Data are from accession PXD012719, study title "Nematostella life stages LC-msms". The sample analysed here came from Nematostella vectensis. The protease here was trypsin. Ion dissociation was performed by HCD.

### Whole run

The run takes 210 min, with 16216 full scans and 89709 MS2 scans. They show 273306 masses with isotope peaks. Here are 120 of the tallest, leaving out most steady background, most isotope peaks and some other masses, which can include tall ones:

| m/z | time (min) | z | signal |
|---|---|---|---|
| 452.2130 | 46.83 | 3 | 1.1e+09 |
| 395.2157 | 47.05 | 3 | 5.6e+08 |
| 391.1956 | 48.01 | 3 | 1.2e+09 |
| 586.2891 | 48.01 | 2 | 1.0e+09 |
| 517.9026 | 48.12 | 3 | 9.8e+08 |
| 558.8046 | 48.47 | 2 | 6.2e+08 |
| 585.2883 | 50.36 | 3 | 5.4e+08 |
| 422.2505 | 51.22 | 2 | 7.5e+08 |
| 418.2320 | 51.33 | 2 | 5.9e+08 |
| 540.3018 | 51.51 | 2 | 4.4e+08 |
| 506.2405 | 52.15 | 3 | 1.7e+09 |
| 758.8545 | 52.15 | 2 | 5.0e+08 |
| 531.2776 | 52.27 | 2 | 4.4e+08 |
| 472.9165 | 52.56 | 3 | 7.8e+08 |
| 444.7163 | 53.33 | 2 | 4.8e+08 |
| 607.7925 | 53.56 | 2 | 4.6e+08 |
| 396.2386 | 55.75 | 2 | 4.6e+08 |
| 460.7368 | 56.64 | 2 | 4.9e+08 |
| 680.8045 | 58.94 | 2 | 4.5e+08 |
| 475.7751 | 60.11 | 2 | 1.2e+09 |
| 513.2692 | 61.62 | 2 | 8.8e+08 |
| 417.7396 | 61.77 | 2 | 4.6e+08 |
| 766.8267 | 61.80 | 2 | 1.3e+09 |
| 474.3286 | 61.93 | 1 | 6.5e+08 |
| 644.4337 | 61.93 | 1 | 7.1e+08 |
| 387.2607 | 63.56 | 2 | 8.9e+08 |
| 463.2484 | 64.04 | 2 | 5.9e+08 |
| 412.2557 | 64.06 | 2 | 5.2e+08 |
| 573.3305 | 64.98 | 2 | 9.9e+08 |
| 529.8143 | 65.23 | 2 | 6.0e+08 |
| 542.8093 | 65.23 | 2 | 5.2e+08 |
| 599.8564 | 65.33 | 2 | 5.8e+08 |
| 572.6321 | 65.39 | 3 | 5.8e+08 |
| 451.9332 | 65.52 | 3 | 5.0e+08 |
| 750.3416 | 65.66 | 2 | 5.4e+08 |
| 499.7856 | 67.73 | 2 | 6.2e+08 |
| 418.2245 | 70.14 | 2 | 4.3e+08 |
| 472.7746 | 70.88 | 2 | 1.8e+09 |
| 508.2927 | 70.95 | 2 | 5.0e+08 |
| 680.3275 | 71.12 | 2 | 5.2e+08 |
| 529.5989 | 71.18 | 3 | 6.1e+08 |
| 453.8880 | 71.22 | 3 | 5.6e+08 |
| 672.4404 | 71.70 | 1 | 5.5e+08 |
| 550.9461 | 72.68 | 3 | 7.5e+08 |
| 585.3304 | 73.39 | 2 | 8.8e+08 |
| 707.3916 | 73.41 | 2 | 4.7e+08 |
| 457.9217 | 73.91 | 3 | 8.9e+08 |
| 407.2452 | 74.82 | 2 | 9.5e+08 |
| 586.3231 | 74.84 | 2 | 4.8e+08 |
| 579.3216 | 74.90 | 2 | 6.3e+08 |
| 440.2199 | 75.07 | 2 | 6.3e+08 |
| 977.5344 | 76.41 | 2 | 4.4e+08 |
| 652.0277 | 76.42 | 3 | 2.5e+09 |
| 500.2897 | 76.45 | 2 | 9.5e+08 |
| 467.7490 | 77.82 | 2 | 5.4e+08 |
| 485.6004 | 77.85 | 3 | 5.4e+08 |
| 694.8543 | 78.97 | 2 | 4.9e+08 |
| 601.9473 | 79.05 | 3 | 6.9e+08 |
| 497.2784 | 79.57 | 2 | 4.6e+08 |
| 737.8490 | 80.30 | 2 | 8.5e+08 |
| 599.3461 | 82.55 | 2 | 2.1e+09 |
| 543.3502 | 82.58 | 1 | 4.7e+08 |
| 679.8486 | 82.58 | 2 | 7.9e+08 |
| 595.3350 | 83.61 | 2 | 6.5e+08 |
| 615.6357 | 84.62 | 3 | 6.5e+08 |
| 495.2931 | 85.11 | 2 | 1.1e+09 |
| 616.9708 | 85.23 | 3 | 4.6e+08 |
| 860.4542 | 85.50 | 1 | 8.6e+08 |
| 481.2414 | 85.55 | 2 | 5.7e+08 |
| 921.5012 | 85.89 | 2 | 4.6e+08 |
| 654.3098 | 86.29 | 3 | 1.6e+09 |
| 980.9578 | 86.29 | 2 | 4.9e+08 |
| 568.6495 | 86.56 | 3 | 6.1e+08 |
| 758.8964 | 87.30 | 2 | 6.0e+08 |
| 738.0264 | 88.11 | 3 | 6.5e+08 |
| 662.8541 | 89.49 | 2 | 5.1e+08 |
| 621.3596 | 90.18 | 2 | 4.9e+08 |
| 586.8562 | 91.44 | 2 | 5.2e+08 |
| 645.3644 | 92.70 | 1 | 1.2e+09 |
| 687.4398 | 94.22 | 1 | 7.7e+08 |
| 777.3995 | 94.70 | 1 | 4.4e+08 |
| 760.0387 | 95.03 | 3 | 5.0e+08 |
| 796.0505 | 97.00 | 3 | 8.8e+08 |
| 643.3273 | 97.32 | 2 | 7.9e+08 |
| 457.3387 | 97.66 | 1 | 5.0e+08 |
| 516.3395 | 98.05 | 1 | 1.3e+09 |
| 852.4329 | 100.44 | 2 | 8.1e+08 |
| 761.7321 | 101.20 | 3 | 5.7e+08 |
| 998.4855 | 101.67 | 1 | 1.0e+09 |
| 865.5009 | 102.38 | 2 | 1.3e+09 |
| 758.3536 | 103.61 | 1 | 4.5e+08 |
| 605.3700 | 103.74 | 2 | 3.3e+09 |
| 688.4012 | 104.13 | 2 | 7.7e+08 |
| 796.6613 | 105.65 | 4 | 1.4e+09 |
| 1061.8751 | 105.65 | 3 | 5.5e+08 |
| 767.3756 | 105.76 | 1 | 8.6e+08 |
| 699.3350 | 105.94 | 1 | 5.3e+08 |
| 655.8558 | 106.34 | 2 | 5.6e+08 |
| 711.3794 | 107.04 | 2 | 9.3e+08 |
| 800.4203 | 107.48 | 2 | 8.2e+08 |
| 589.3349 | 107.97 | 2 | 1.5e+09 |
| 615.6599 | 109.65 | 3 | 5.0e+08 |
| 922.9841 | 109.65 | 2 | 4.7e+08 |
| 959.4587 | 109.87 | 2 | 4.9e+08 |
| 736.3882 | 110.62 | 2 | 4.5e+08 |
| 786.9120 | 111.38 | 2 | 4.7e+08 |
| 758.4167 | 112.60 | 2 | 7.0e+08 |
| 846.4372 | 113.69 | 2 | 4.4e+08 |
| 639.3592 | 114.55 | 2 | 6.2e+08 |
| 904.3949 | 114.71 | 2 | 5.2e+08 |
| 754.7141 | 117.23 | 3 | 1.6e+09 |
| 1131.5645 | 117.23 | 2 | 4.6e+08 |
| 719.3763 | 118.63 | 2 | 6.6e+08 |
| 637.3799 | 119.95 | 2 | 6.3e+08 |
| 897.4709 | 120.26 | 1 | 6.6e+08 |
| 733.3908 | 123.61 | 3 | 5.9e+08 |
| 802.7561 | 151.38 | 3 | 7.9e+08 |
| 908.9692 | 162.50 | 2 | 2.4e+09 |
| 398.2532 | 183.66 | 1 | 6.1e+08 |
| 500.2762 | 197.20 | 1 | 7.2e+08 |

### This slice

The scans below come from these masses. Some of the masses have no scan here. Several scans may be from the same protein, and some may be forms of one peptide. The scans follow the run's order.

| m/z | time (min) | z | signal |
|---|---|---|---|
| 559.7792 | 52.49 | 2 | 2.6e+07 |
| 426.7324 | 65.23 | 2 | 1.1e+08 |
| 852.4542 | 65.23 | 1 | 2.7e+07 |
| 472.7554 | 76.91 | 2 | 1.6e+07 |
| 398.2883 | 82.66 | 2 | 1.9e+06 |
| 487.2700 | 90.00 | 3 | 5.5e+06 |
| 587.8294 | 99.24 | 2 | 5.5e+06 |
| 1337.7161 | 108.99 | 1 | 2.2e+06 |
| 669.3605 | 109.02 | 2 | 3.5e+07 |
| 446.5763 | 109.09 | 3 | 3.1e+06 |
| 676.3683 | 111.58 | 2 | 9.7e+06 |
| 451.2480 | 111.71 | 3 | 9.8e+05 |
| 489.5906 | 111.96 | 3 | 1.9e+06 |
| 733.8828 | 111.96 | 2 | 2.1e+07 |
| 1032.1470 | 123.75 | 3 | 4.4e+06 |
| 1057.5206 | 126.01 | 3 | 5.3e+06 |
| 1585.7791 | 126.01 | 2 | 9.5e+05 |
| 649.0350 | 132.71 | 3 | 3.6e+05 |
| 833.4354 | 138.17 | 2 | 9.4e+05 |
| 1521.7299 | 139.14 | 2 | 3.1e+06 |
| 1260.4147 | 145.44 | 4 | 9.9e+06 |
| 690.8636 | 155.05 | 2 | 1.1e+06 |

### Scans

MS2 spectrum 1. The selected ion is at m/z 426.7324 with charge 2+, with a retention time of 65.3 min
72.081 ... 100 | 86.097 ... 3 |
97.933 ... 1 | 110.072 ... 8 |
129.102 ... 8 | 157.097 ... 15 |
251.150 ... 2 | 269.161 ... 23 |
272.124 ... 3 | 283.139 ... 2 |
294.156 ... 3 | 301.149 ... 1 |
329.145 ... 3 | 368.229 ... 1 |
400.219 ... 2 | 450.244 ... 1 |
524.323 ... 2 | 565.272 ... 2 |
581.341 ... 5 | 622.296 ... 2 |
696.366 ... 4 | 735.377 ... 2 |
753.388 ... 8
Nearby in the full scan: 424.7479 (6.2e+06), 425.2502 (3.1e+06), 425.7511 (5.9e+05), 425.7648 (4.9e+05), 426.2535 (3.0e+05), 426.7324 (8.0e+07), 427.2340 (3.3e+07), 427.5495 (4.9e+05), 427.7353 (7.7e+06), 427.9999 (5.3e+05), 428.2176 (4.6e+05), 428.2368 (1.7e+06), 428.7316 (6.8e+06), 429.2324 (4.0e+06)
Identified fragments: 72.081 imm(V), 86.097 imm(L/I), 110.072 imm(H), 129.102 a2, 157.097 b2, 251.150 y2-H2O, 269.161 y2, 272.124 b3, 294.156 internal GVH, 301.149 a4, 329.145 b4, 368.229 y3, 524.323 y5, 581.341 y6, 696.366 y7, 735.377 y8-H2O, 753.388 y8
Peptide call: VGDGVGVHL
Conf.: firm, 99%
Next best: none
From: H15 domain-containing protein (NEMVEDRAFT_v1g198083, A7RJM2)

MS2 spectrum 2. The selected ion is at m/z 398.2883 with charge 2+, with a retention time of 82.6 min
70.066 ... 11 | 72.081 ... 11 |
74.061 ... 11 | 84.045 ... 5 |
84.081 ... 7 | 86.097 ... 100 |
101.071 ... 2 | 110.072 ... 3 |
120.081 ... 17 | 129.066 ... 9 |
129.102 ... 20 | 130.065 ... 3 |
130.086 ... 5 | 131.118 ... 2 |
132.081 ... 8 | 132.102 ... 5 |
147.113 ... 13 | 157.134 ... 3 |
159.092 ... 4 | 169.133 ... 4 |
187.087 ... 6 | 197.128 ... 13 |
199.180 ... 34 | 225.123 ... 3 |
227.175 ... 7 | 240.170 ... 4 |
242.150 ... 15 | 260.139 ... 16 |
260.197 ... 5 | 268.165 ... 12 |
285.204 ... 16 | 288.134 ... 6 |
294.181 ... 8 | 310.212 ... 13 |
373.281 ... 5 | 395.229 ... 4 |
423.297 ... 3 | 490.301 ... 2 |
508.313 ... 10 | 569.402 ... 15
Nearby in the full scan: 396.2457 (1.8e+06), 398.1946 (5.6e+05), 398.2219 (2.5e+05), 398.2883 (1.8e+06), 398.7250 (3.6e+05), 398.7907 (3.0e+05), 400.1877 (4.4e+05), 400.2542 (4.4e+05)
Identified fragments: 70.066 imm(P), 72.081 imm(V), 84.081 imm(K-NH3), 86.097 imm(L/I), 129.102 y1-H2O, 130.086 y1-NH3, 147.113 y1, 169.133 internal PV-CO, 197.128 internal PV, 199.180 a2, 227.175 b2, 260.197 y2, 285.204 y5^2, 310.212 internal LPV, 373.281 y3, 423.297 b4, 569.402 y5
Peptide call: LLPVILK
Conf.: speculative, 30%
Next best: ILPVLIK - speculative, 30%
I/L variants: identical fragment masses.
From: TFIIS N-terminal domain-containing protein (NEMVEDRAFT_v1g120019, A7SIU4), if the peptide is right

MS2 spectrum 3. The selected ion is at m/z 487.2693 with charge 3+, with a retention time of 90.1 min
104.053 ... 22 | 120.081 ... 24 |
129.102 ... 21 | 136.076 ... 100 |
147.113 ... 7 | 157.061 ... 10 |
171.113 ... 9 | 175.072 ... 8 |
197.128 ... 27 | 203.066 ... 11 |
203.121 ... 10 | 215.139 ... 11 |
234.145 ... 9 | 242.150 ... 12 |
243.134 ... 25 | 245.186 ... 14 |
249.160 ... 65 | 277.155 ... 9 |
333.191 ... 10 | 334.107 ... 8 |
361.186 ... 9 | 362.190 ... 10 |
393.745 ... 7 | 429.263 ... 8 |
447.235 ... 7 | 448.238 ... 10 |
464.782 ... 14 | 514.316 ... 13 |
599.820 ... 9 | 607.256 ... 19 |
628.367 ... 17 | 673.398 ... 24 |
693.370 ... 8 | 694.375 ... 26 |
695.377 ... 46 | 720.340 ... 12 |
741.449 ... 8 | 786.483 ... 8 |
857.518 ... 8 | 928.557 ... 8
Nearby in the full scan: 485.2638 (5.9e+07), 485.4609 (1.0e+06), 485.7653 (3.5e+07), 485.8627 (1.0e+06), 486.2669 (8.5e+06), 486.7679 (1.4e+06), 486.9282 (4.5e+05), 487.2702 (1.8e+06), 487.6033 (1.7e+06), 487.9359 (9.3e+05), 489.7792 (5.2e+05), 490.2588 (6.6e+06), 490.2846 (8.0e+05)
Identified fragments: 104.053 imm(M), 175.072 a2, 203.066 b2, 242.150 internal VAA, 334.107 b3, 393.745 y7^2, 429.263 y8^2, 464.782 y9^2, 514.316 y10^2, 673.398 y6, 786.483 y7, 857.518 y8, 928.557 y9
Peptide call: SDMVVAAIGALKER
Conf.: firm, 99%
Next best: none
From: H15 domain-containing protein (NEMVEDRAFT_v1g198083, A7RJM2)

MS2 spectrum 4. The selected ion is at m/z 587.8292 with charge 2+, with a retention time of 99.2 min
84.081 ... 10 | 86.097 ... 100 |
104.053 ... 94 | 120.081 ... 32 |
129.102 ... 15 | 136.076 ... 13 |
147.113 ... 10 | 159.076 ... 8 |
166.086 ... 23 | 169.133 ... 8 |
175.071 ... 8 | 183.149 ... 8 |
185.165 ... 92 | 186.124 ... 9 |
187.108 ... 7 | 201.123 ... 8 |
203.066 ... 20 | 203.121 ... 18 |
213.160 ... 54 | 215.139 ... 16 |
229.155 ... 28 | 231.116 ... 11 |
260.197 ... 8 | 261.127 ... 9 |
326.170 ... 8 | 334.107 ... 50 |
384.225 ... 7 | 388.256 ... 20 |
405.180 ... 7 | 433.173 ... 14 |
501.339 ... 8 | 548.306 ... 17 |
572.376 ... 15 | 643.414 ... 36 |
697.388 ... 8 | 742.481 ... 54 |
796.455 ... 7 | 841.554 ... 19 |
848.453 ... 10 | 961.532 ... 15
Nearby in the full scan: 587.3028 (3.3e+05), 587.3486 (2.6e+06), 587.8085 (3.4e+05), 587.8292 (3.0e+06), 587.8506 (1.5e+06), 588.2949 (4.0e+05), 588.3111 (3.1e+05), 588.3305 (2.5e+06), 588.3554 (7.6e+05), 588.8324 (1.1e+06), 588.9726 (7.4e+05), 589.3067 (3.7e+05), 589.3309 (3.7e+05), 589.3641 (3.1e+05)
Relative to scan 3, this peptide measures about 285.14 Da lighter. The peaks in common include that scan's b2 and b3. Moved by the same mass: scan 3's y6 to 388.256 (y4 here), y7 to 501.339 (y5 here), y8 to 572.376 (y6 here), y9 to 643.414 (y7 here).
Identified fragments: 84.081 imm(K-NH3), 86.097 imm(L/I), 104.053 imm(M), 129.102 y1-H2O, 147.113 y1, 175.071 a2, 203.066 b2, 203.121 internal MV-CO, 231.116 internal MV, 260.197 y2, 334.107 b3, 388.256 y4, 405.180 a4, 433.173 b4, 501.339 y5, 572.376 y6, 643.414 y7, 742.481 y8, 841.554 y9
Peptide call: SDMVVAAIGALK
Conf.: firm, 99%
Next best: none
From: H15 domain-containing protein (NEMVEDRAFT_v1g198083, A7RJM2)

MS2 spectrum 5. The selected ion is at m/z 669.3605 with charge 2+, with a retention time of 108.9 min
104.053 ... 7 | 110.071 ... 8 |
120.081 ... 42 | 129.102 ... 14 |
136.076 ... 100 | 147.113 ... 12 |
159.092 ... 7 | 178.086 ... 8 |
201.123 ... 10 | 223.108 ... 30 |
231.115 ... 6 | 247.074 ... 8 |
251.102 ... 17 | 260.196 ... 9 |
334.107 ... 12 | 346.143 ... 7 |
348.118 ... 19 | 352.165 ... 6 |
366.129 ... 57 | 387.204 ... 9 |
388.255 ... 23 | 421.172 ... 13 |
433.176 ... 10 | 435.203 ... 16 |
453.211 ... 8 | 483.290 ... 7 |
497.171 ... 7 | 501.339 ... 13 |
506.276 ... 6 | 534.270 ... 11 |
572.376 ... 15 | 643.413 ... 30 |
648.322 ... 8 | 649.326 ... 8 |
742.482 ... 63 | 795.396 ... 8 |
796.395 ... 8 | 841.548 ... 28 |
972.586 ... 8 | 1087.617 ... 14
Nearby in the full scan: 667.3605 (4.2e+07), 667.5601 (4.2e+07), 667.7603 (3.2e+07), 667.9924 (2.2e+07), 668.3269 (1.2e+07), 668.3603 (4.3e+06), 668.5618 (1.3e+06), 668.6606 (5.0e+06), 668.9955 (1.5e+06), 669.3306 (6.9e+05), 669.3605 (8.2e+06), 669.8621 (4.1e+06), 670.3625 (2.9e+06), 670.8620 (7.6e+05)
Against scan 4, this peptide measures about 163.06 Da heavier. Shared peaks include scan 4's y1, y2, y4, y5, y6, y7, y8 and y9. Shifted by that mass: that scan's b2 to 366.129 (b3 here), b3 to 497.171 (b4 here).
Identified fragments: 104.053 imm(M), 129.102 y1-H2O, 136.076 imm(Y), 147.113 y1, 223.108 a2, 231.115 internal MV, 247.074 internal DM, 251.102 b2, 260.196 y2, 334.107 internal SDM, 346.143 internal DMV, 348.118 b3-H2O, 366.129 b3, 388.255 y4, 433.176 internal SDMV, 497.171 b4, 501.339 y5, 572.376 y6, 643.413 y7, 742.482 y8, 841.548 y9, 972.586 y10, 1087.617 y11
Peptide call: YSDMVVAAIGALK
Conf.: firm, 99%
Next best: none
From: H15 domain-containing protein (NEMVEDRAFT_v1g198083, A7RJM2)

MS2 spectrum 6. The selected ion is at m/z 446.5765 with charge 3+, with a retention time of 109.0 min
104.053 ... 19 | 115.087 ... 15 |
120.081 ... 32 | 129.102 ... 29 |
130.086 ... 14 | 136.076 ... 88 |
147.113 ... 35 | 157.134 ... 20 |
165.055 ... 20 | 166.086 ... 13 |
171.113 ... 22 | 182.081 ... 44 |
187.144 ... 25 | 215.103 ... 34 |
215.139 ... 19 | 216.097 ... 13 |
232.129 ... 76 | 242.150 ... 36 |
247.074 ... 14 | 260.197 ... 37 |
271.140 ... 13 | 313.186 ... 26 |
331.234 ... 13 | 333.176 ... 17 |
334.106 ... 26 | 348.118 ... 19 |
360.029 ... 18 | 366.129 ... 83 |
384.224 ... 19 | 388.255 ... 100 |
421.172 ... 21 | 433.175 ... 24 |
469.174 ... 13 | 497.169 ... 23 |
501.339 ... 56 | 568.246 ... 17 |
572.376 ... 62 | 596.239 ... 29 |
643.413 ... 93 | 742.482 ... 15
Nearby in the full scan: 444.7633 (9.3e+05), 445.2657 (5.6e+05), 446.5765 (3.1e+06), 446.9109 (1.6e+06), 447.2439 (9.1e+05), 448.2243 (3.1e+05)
Same neutral mass as scan 5, in a different charge state and at about the same time. The peaks in common include that scan's b4, y1, y2, y4, y5, y6, y7 and y8.
Identified fragments: 104.053 imm(M), 129.102 y1-H2O, 130.086 y1-NH3, 136.076 imm(Y), 147.113 y1, 171.113 internal VA, 242.150 internal VAA, 247.074 internal DM, 260.197 y2, 313.186 internal AAIG, 331.234 y3, 334.106 internal SDM, 348.118 b3-H2O, 366.129 b3, 388.255 y4, 433.175 internal SDMV, 469.174 a4, 497.169 b4, 501.339 y5, 568.246 a5, 572.376 y6, 596.239 b5, 643.413 y7, 742.482 y8
Peptide call: YSDMVVAAIGALK
Conf.: firm, 99%
Next best: none
From: H15 domain-containing protein (NEMVEDRAFT_v1g198083, A7RJM2)

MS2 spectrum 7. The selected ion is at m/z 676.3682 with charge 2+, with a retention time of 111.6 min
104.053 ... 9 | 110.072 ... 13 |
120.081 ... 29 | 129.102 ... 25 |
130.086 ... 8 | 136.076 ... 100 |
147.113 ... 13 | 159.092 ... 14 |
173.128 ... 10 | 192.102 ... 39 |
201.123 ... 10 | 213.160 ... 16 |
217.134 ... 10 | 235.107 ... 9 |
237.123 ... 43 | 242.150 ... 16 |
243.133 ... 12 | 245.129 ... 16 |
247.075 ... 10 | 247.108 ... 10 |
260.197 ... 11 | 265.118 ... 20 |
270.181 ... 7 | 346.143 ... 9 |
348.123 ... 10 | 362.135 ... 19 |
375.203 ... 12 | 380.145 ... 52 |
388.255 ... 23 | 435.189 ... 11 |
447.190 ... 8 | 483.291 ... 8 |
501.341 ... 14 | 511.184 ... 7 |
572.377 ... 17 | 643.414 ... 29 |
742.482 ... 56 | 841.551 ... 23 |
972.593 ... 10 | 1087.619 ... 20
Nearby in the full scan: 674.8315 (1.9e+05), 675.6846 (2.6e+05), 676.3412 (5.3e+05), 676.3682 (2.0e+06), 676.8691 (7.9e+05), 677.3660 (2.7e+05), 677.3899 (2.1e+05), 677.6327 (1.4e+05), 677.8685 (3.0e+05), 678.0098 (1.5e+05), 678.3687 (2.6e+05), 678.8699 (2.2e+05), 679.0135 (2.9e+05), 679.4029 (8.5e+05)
Identified fragments: 104.053 imm(M), 129.102 y1-H2O, 130.086 y1-NH3, 136.076 imm(Y), 147.113 y1, 237.123 a2, 242.150 internal VAA, 247.075 internal DM, 247.108 b2-H2O, 260.197 y2, 265.118 b2, 270.181 internal VVA, 346.143 internal DMV, 348.123 internal TDM, 362.135 b3-H2O, 380.145 b3, 388.255 y4, 447.190 internal TDMV, 501.341 y5, 511.184 b4, 572.377 y6, 643.414 y7, 742.482 y8, 841.551 y9, 972.593 y10, 1087.619 y11
Peptide call: YTDMVVAAIGALK
Conf.: firm, 99%
Next best: none
From: a variant or close relative of H15 domain-containing protein (NEMVEDRAFT_v1g198083, A7RJM2)

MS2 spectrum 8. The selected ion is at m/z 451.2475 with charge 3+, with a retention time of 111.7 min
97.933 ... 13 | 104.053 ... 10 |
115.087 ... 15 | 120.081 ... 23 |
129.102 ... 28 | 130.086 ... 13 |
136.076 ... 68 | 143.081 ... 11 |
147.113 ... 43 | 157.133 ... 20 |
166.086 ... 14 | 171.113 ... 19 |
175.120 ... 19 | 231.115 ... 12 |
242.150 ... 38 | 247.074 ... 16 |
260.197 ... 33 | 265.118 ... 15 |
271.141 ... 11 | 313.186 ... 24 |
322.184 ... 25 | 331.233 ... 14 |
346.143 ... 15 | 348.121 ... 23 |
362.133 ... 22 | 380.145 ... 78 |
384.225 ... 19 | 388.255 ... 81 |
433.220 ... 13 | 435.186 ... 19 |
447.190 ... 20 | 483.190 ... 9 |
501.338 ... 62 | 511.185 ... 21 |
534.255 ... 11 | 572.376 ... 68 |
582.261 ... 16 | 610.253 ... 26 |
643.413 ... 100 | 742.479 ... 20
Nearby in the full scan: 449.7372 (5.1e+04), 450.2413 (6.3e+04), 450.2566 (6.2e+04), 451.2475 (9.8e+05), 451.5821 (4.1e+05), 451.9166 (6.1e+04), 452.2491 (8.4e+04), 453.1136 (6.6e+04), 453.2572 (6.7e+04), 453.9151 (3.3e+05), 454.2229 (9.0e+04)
Same neutral mass as scan 7, in a different charge state and at about the same time. Recurring here: that scan's b4, y1, y2, y4, y5, y6, y7 and y8.
Identified fragments: 104.053 imm(M), 115.087 internal AA-CO, 129.102 y1-H2O, 130.086 y1-NH3, 136.076 imm(Y), 143.081 internal AA, 147.113 y1, 171.113 internal VA, 231.115 internal MV, 242.150 internal VAA, 247.074 internal DM, 260.197 y2, 265.118 b2, 313.186 internal AAIG, 331.233 y3, 346.143 internal DMV, 348.121 internal TDM, 362.133 b3-H2O, 380.145 b3, 388.255 y4, 447.190 internal TDMV, 483.190 a4, 501.338 y5, 511.185 b4, 572.376 y6, 582.261 a5, 610.253 b5, 643.413 y7, 742.479 y8
Peptide call: YTDMVVAAIGALK
Conf.: firm, 99%
Next best: none
From: a variant or close relative of H15 domain-containing protein (NEMVEDRAFT_v1g198083, A7RJM2)

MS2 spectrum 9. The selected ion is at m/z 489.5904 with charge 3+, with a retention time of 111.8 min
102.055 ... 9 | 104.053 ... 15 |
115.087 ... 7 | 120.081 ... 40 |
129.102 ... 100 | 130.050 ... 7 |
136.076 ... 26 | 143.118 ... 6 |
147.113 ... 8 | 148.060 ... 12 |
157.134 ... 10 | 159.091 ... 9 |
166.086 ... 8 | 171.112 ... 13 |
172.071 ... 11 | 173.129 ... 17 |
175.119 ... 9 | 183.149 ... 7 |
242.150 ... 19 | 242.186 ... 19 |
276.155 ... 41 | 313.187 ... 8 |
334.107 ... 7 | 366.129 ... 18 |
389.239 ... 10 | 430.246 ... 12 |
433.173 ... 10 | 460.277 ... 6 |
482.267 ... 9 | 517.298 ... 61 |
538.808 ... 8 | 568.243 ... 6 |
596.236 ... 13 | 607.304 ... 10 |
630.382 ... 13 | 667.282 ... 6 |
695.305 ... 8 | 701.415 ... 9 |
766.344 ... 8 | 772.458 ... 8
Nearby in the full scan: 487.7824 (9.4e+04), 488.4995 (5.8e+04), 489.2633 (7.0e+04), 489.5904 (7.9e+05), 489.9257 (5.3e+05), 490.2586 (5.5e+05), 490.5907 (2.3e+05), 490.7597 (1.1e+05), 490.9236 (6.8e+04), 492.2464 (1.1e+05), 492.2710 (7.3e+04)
Against scan 6, the neutral mass is about 129.04 Da heavier. Shared peaks include that scan's b3 and b5. Shifted by that mass: that scan's y1 to 276.155 (y2 here), y2 to 389.239 (y3 here), y3 to 460.277 (y4 here), y4 to 517.298 (y5 here), y5 to 630.382 (y6 here).
Identified fragments: 102.055 imm(E), 104.053 imm(M), 130.050 y1-H2O, 136.076 imm(Y), 143.118 internal VA-CO, 148.060 y1, 171.112 internal VA, 242.150 internal VAA, 242.186 internal LK, 276.155 y2, 313.187 internal AAIG, 334.107 internal SDM, 366.129 b3, 389.239 y3, 433.173 internal SDMV, 460.277 y4, 517.298 y5, 568.243 a5, 596.236 b5, 630.382 y6, 695.305 b6, 701.415 y7, 766.344 b7, 772.458 y8
Peptide call: YSDMVVAAIGALKE
Conf.: firm, 99%
Next best: none
From: H15 domain-containing protein (NEMVEDRAFT_v1g198083, A7RJM2)

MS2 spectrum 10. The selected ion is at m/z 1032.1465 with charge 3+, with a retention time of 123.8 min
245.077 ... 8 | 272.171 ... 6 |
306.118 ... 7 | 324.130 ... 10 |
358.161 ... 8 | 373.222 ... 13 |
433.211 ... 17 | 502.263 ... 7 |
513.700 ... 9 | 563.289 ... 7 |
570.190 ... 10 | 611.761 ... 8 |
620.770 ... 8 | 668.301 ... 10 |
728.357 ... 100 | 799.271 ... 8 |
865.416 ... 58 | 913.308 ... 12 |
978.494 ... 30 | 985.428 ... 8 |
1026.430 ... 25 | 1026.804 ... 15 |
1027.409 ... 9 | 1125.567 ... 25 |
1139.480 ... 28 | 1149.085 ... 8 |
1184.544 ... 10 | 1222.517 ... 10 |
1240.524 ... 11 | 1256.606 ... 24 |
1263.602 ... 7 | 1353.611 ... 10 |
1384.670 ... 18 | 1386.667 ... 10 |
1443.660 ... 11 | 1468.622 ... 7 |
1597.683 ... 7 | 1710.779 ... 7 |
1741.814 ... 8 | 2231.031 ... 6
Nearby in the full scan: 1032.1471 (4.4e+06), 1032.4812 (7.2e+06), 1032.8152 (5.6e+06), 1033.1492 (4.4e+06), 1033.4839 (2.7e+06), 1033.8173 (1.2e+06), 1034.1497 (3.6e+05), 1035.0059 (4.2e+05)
Identified fragments: 245.077 internal DE, 272.171 y2, 306.118 b3-H2O, 324.130 b3, 358.161 internal IDE, 373.222 y3, 433.211 y7^2, 502.263 y4, 513.700 b9^2, 563.289 y9^2, 570.190 b5, 611.761 b11-H2O^2, 620.770 b11^2, 668.301 b12-H2O^2, 728.357 y6, 799.271 b7, 865.416 y7, 913.308 b8, 978.494 y8, 985.428 b17^2, 1125.567 y9, 1139.480 b10, 1222.517 b11-H2O, 1240.524 b11, 1256.606 y10, 1353.611 b12, 1384.670 y11, 1443.660 y24^2, 1468.622 b13, 1597.683 b14, 1710.779 b15, 1741.814 y14
Peptide call: HADMDNDNLLTIDELQMFIHPEETPR
Conf.: firm, 99%
Next best: none
From: Reticulocalbin-3 (NEMVEDRAFT_v1g138173, A7SYP9)

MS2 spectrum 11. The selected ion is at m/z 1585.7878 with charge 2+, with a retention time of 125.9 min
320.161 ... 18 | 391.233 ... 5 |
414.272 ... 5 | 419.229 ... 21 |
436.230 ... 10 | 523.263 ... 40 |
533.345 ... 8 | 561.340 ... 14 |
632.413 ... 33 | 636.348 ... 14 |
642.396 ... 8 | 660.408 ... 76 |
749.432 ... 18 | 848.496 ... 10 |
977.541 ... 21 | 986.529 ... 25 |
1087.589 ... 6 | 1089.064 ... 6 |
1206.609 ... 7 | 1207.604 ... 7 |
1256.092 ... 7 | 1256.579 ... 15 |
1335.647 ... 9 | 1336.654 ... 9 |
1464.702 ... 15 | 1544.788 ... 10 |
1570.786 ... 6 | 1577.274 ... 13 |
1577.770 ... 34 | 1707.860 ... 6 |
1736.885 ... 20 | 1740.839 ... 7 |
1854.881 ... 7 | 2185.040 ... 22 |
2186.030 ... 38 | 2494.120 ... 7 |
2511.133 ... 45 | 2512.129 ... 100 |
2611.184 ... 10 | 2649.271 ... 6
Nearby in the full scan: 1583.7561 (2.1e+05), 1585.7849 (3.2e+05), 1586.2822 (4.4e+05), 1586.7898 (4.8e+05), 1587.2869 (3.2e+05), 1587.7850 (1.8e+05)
Identified fragments: 320.161 internal TAF, 414.272 b4, 419.229 internal TAFV, 436.230 y4, 523.263 y5, 533.345 a5, 561.340 b5, 632.413 a6, 636.348 y6, 642.396 b6-H2O, 660.408 b6, 749.432 y7, 848.496 y8, 977.541 y9, 986.529 b9, 1206.609 y11, 1207.604 y11 13C, 1256.092 y22^2, 1335.647 y12, 1336.654 y12 13C, 1464.702 y13, 1577.274 precursor-NH3^2, 1577.770 y14, 1740.839 y15, 1854.881 y16, 2185.040 y19, 2186.030 y19 13C, 2494.120 y22-NH3, 2511.133 y22, 2512.129 y22 13C
Peptide call: KITAFVPNDGC(cam)LNYIEENDEVLISGFGR
Conf.: good, 90%
Next best: none
From: Small ribosomal subunit protein uS12 (NEMVEDRAFT_v1g177191, A7RFJ1)

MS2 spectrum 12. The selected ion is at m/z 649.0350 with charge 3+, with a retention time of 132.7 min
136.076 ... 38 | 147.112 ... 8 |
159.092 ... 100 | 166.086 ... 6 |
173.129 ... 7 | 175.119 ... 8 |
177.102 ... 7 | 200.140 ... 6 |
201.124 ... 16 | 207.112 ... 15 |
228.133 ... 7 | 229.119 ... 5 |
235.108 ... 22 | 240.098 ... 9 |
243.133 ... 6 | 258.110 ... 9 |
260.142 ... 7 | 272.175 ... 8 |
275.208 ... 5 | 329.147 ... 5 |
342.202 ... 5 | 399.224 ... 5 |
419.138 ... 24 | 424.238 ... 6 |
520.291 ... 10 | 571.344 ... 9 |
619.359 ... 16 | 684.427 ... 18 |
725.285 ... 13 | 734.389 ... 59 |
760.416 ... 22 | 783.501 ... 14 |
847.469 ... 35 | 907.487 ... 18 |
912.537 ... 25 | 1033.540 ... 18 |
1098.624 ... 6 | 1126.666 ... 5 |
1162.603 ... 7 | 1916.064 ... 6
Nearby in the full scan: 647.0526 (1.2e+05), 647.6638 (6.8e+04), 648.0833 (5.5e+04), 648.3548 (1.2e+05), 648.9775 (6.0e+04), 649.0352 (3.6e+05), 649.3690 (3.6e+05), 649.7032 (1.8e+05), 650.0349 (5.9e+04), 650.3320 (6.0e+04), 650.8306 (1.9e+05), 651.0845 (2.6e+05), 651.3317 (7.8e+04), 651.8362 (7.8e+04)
Identified fragments: 147.112 y1, 159.092 imm(W), 173.129 a2, 201.124 b2, 229.119 internal VE, 243.133 internal EL, 260.142 internal MK, 275.208 y2, 329.147 internal DVN, 342.202 internal ELV, 424.238 y7^2, 520.291 y4, 571.344 b5, 619.359 y5, 684.427 b6, 734.389 y6, 783.501 b7, 847.469 y7, 907.487 y15-H2O^2, 912.537 b8, 1033.540 y8, 1098.624 b9, 1162.603 y9
Peptide call: ISLKELVEWIDVNMKK
Conf.: firm, 99%
Next best: none
From: Reticulocalbin-3 (NEMVEDRAFT_v1g138173, A7SYP9)

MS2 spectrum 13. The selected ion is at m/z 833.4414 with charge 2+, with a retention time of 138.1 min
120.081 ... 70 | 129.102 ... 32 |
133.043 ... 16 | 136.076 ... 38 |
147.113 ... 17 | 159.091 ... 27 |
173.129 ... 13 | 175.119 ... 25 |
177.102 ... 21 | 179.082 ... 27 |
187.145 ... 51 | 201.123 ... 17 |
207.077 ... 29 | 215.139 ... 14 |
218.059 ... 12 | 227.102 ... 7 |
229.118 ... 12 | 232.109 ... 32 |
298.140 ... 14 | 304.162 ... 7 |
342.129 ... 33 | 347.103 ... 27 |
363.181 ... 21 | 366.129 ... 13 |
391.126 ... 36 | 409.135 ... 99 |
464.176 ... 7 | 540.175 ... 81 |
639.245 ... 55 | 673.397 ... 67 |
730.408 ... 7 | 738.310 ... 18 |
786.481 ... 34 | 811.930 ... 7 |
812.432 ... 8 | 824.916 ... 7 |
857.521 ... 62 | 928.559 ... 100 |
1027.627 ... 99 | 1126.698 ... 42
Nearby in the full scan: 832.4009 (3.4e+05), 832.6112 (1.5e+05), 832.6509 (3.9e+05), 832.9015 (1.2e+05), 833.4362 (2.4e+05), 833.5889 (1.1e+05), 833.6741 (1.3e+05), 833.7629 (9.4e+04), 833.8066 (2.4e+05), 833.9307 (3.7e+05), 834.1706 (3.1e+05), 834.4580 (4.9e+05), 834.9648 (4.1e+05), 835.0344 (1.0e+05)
Compared with scan 3, the neutral mass is about 206.08 Da heavier. Recurring here: that scan's y6, y7, y8 and y9.
Identified fragments: 136.076 imm(Y), 175.119 y1, 179.082 a1, 207.077 b1, 304.162 y2, 391.126 b3-H2O, 409.135 b3, 540.175 b4, 639.245 b5, 673.397 y6, 730.408 y14^2, 738.310 b6, 786.481 y7, 824.916 precursor-NH3^2, 857.521 y8, 928.559 y9, 1027.627 y10, 1126.698 y11
Peptide call: (carb)-YSDMVVAAIGALKER
Conf.: good, 90%
Next best: none
From: H15 domain-containing protein (NEMVEDRAFT_v1g198083, A7RJM2)

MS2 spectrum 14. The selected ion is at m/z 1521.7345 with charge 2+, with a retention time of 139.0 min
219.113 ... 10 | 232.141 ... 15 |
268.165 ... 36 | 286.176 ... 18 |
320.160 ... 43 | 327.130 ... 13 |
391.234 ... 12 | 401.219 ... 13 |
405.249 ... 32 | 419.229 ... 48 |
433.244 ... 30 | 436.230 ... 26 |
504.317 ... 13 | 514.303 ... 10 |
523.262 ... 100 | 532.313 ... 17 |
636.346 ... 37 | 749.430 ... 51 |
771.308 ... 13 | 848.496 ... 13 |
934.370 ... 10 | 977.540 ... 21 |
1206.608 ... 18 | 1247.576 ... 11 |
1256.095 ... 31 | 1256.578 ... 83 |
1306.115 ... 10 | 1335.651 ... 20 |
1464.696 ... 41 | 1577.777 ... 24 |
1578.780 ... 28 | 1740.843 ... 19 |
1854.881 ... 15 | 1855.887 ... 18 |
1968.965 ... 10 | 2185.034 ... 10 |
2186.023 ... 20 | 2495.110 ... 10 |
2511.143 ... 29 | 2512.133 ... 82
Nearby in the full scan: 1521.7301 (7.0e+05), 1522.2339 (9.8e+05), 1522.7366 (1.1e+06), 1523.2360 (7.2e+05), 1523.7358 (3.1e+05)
Relative to scan 11, the neutral mass is about 128.11 Da lighter. Shared peaks include scan 11's y11, y12, y13, y14, y15, y16, y19 and y22. Moved by the same mass: that scan's b5 to 433.244 (b4 here), b6 to 532.313 (b5 here).
Identified fragments: 219.113 internal AF, 232.141 y2, 268.165 b3-H2O, 286.176 b3, 320.160 internal TAF, 327.130 internal PND, 405.249 a4, 419.229 internal TAFV, 433.244 b4, 436.230 y4, 504.317 a5, 514.303 b5-H2O, 523.262 y5, 532.313 b5, 636.346 y6, 749.430 y7, 848.496 y8, 977.540 y9, 1206.608 y11, 1335.651 y12, 1464.696 y13, 1577.777 y14, 1578.780 y14 13C, 1740.843 y15, 1854.881 y16, 1855.887 y16 13C, 2185.034 y19, 2186.023 y19 13C, 2511.143 y22, 2512.133 y22 13C
Peptide call: ITAFVPNDGC(cam)LNYIEENDEVLISGFGR
Conf.: firm, 99%
Next best: none
From: Small ribosomal subunit protein uS12 (NEMVEDRAFT_v1g177191, A7RFJ1)

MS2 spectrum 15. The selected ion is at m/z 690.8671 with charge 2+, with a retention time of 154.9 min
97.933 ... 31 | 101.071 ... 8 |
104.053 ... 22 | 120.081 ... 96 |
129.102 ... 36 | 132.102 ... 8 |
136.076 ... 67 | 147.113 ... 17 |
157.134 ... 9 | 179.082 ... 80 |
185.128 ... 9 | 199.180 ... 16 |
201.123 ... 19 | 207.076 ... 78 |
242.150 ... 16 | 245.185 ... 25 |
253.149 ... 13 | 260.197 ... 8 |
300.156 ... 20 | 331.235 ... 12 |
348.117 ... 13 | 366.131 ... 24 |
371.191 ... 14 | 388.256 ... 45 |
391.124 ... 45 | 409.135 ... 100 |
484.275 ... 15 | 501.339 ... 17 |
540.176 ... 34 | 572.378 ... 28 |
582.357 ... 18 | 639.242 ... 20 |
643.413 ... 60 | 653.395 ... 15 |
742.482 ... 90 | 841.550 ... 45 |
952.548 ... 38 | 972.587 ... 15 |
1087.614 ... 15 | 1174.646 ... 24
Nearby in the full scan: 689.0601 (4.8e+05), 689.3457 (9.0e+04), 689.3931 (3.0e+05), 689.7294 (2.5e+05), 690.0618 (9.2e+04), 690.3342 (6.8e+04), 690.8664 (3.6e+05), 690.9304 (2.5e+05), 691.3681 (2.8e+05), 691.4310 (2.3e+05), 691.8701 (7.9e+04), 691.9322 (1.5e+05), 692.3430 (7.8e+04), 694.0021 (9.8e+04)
Against scan 6, the neutral mass is about 43.01 Da heavier. Recurring here: scan 6's y1, y2, y3, y4, y5, y6, y7 and y8. Moved by the same mass: that scan's b3 to 409.135, b4 to 540.176, b5 to 639.242.
Identified fragments: 104.053 imm(M), 129.102 y1-H2O, 136.076 imm(Y), 147.113 y1, 157.134 internal AI-CO, 179.082 a1, 185.128 internal AI, 207.076 b1, 242.150 internal VAA, 260.197 y2, 331.235 y3, 388.256 y4, 391.124 b3-H2O, 409.135 b3, 501.339 y5, 540.176 b4, 572.378 y6, 639.242 b5, 643.413 y7, 742.482 y8, 841.550 y9, 972.587 y10, 1087.614 y11, 1174.646 y12
Peptide call: (carb)-YSDMVVAAIGALK
Conf.: good, 90%
Next best: none
From: H15 domain-containing protein (NEMVEDRAFT_v1g198083, A7RJM2)

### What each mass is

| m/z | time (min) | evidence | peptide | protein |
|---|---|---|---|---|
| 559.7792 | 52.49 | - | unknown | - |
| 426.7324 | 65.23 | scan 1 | VGDGVGVHL | H15 domain-containing protein (A7RJM2) |
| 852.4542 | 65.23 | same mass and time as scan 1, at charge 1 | VGDGVGVHL | H15 domain-containing protein (A7RJM2) |
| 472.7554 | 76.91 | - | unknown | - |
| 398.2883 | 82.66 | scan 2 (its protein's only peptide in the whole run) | LLPVILK (only a guess) | TFIIS N-terminal domain-containing protein (A7SIU4), if the peptide is right (rests on one peptide) |
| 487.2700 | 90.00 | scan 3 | SDMVVAAIGALKER | H15 domain-containing protein (A7RJM2) |
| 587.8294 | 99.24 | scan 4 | SDMVVAAIGALK | H15 domain-containing protein (A7RJM2) |
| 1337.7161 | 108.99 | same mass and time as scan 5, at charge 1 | YSDMVVAAIGALK | H15 domain-containing protein (A7RJM2) |
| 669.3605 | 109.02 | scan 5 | YSDMVVAAIGALK | H15 domain-containing protein (A7RJM2) |
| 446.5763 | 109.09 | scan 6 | YSDMVVAAIGALK | H15 domain-containing protein (A7RJM2) |
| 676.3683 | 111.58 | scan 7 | YTDMVVAAIGALK | a variant or close relative of H15 domain-containing protein (A7RJM2) |
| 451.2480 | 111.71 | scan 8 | YTDMVVAAIGALK | a variant or close relative of H15 domain-containing protein (A7RJM2) |
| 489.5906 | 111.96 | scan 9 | YSDMVVAAIGALKE | H15 domain-containing protein (A7RJM2) |
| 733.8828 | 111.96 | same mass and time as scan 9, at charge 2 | YSDMVVAAIGALKE | H15 domain-containing protein (A7RJM2) |
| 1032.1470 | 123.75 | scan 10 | HADMDNDNLLTIDELQMFIHPEETPR | Reticulocalbin-3 (A7SYP9) |
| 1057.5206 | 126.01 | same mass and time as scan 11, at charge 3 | KITAFVPNDGC(cam)LNYIEENDEVLISGFGR | Small ribosomal subunit protein uS12 (A7RFJ1) |
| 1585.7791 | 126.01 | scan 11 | KITAFVPNDGC(cam)LNYIEENDEVLISGFGR | Small ribosomal subunit protein uS12 (A7RFJ1) |
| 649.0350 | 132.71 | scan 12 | ISLKELVEWIDVNMKK | Reticulocalbin-3 (A7SYP9) |
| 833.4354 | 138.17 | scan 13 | (carb)-YSDMVVAAIGALKER | H15 domain-containing protein (A7RJM2) |
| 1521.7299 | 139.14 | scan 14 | ITAFVPNDGC(cam)LNYIEENDEVLISGFGR | Small ribosomal subunit protein uS12 (A7RFJ1) |
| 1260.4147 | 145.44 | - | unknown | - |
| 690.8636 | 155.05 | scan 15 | (carb)-YSDMVVAAIGALK | H15 domain-containing protein (A7RJM2) |

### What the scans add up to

- Scans 1, 3, 4, 5, 6, 7, 8, 9, 13 and 15: 7 peptides of H15 domain-containing protein (NEMVEDRAFT_v1g198083, A7RJM2) or of its close relatives.
- Scans 10 and 12: 2 peptides of Reticulocalbin-3 (NEMVEDRAFT_v1g138173, A7SYP9). These scans cover residues 43-58 and 118-143 of its 269 residues.
- Scans 11 and 14: 2 peptides of Small ribosomal subunit protein uS12 (NEMVEDRAFT_v1g177191, A7RFJ1). These scans cover residues 80-107 of its 143 residues.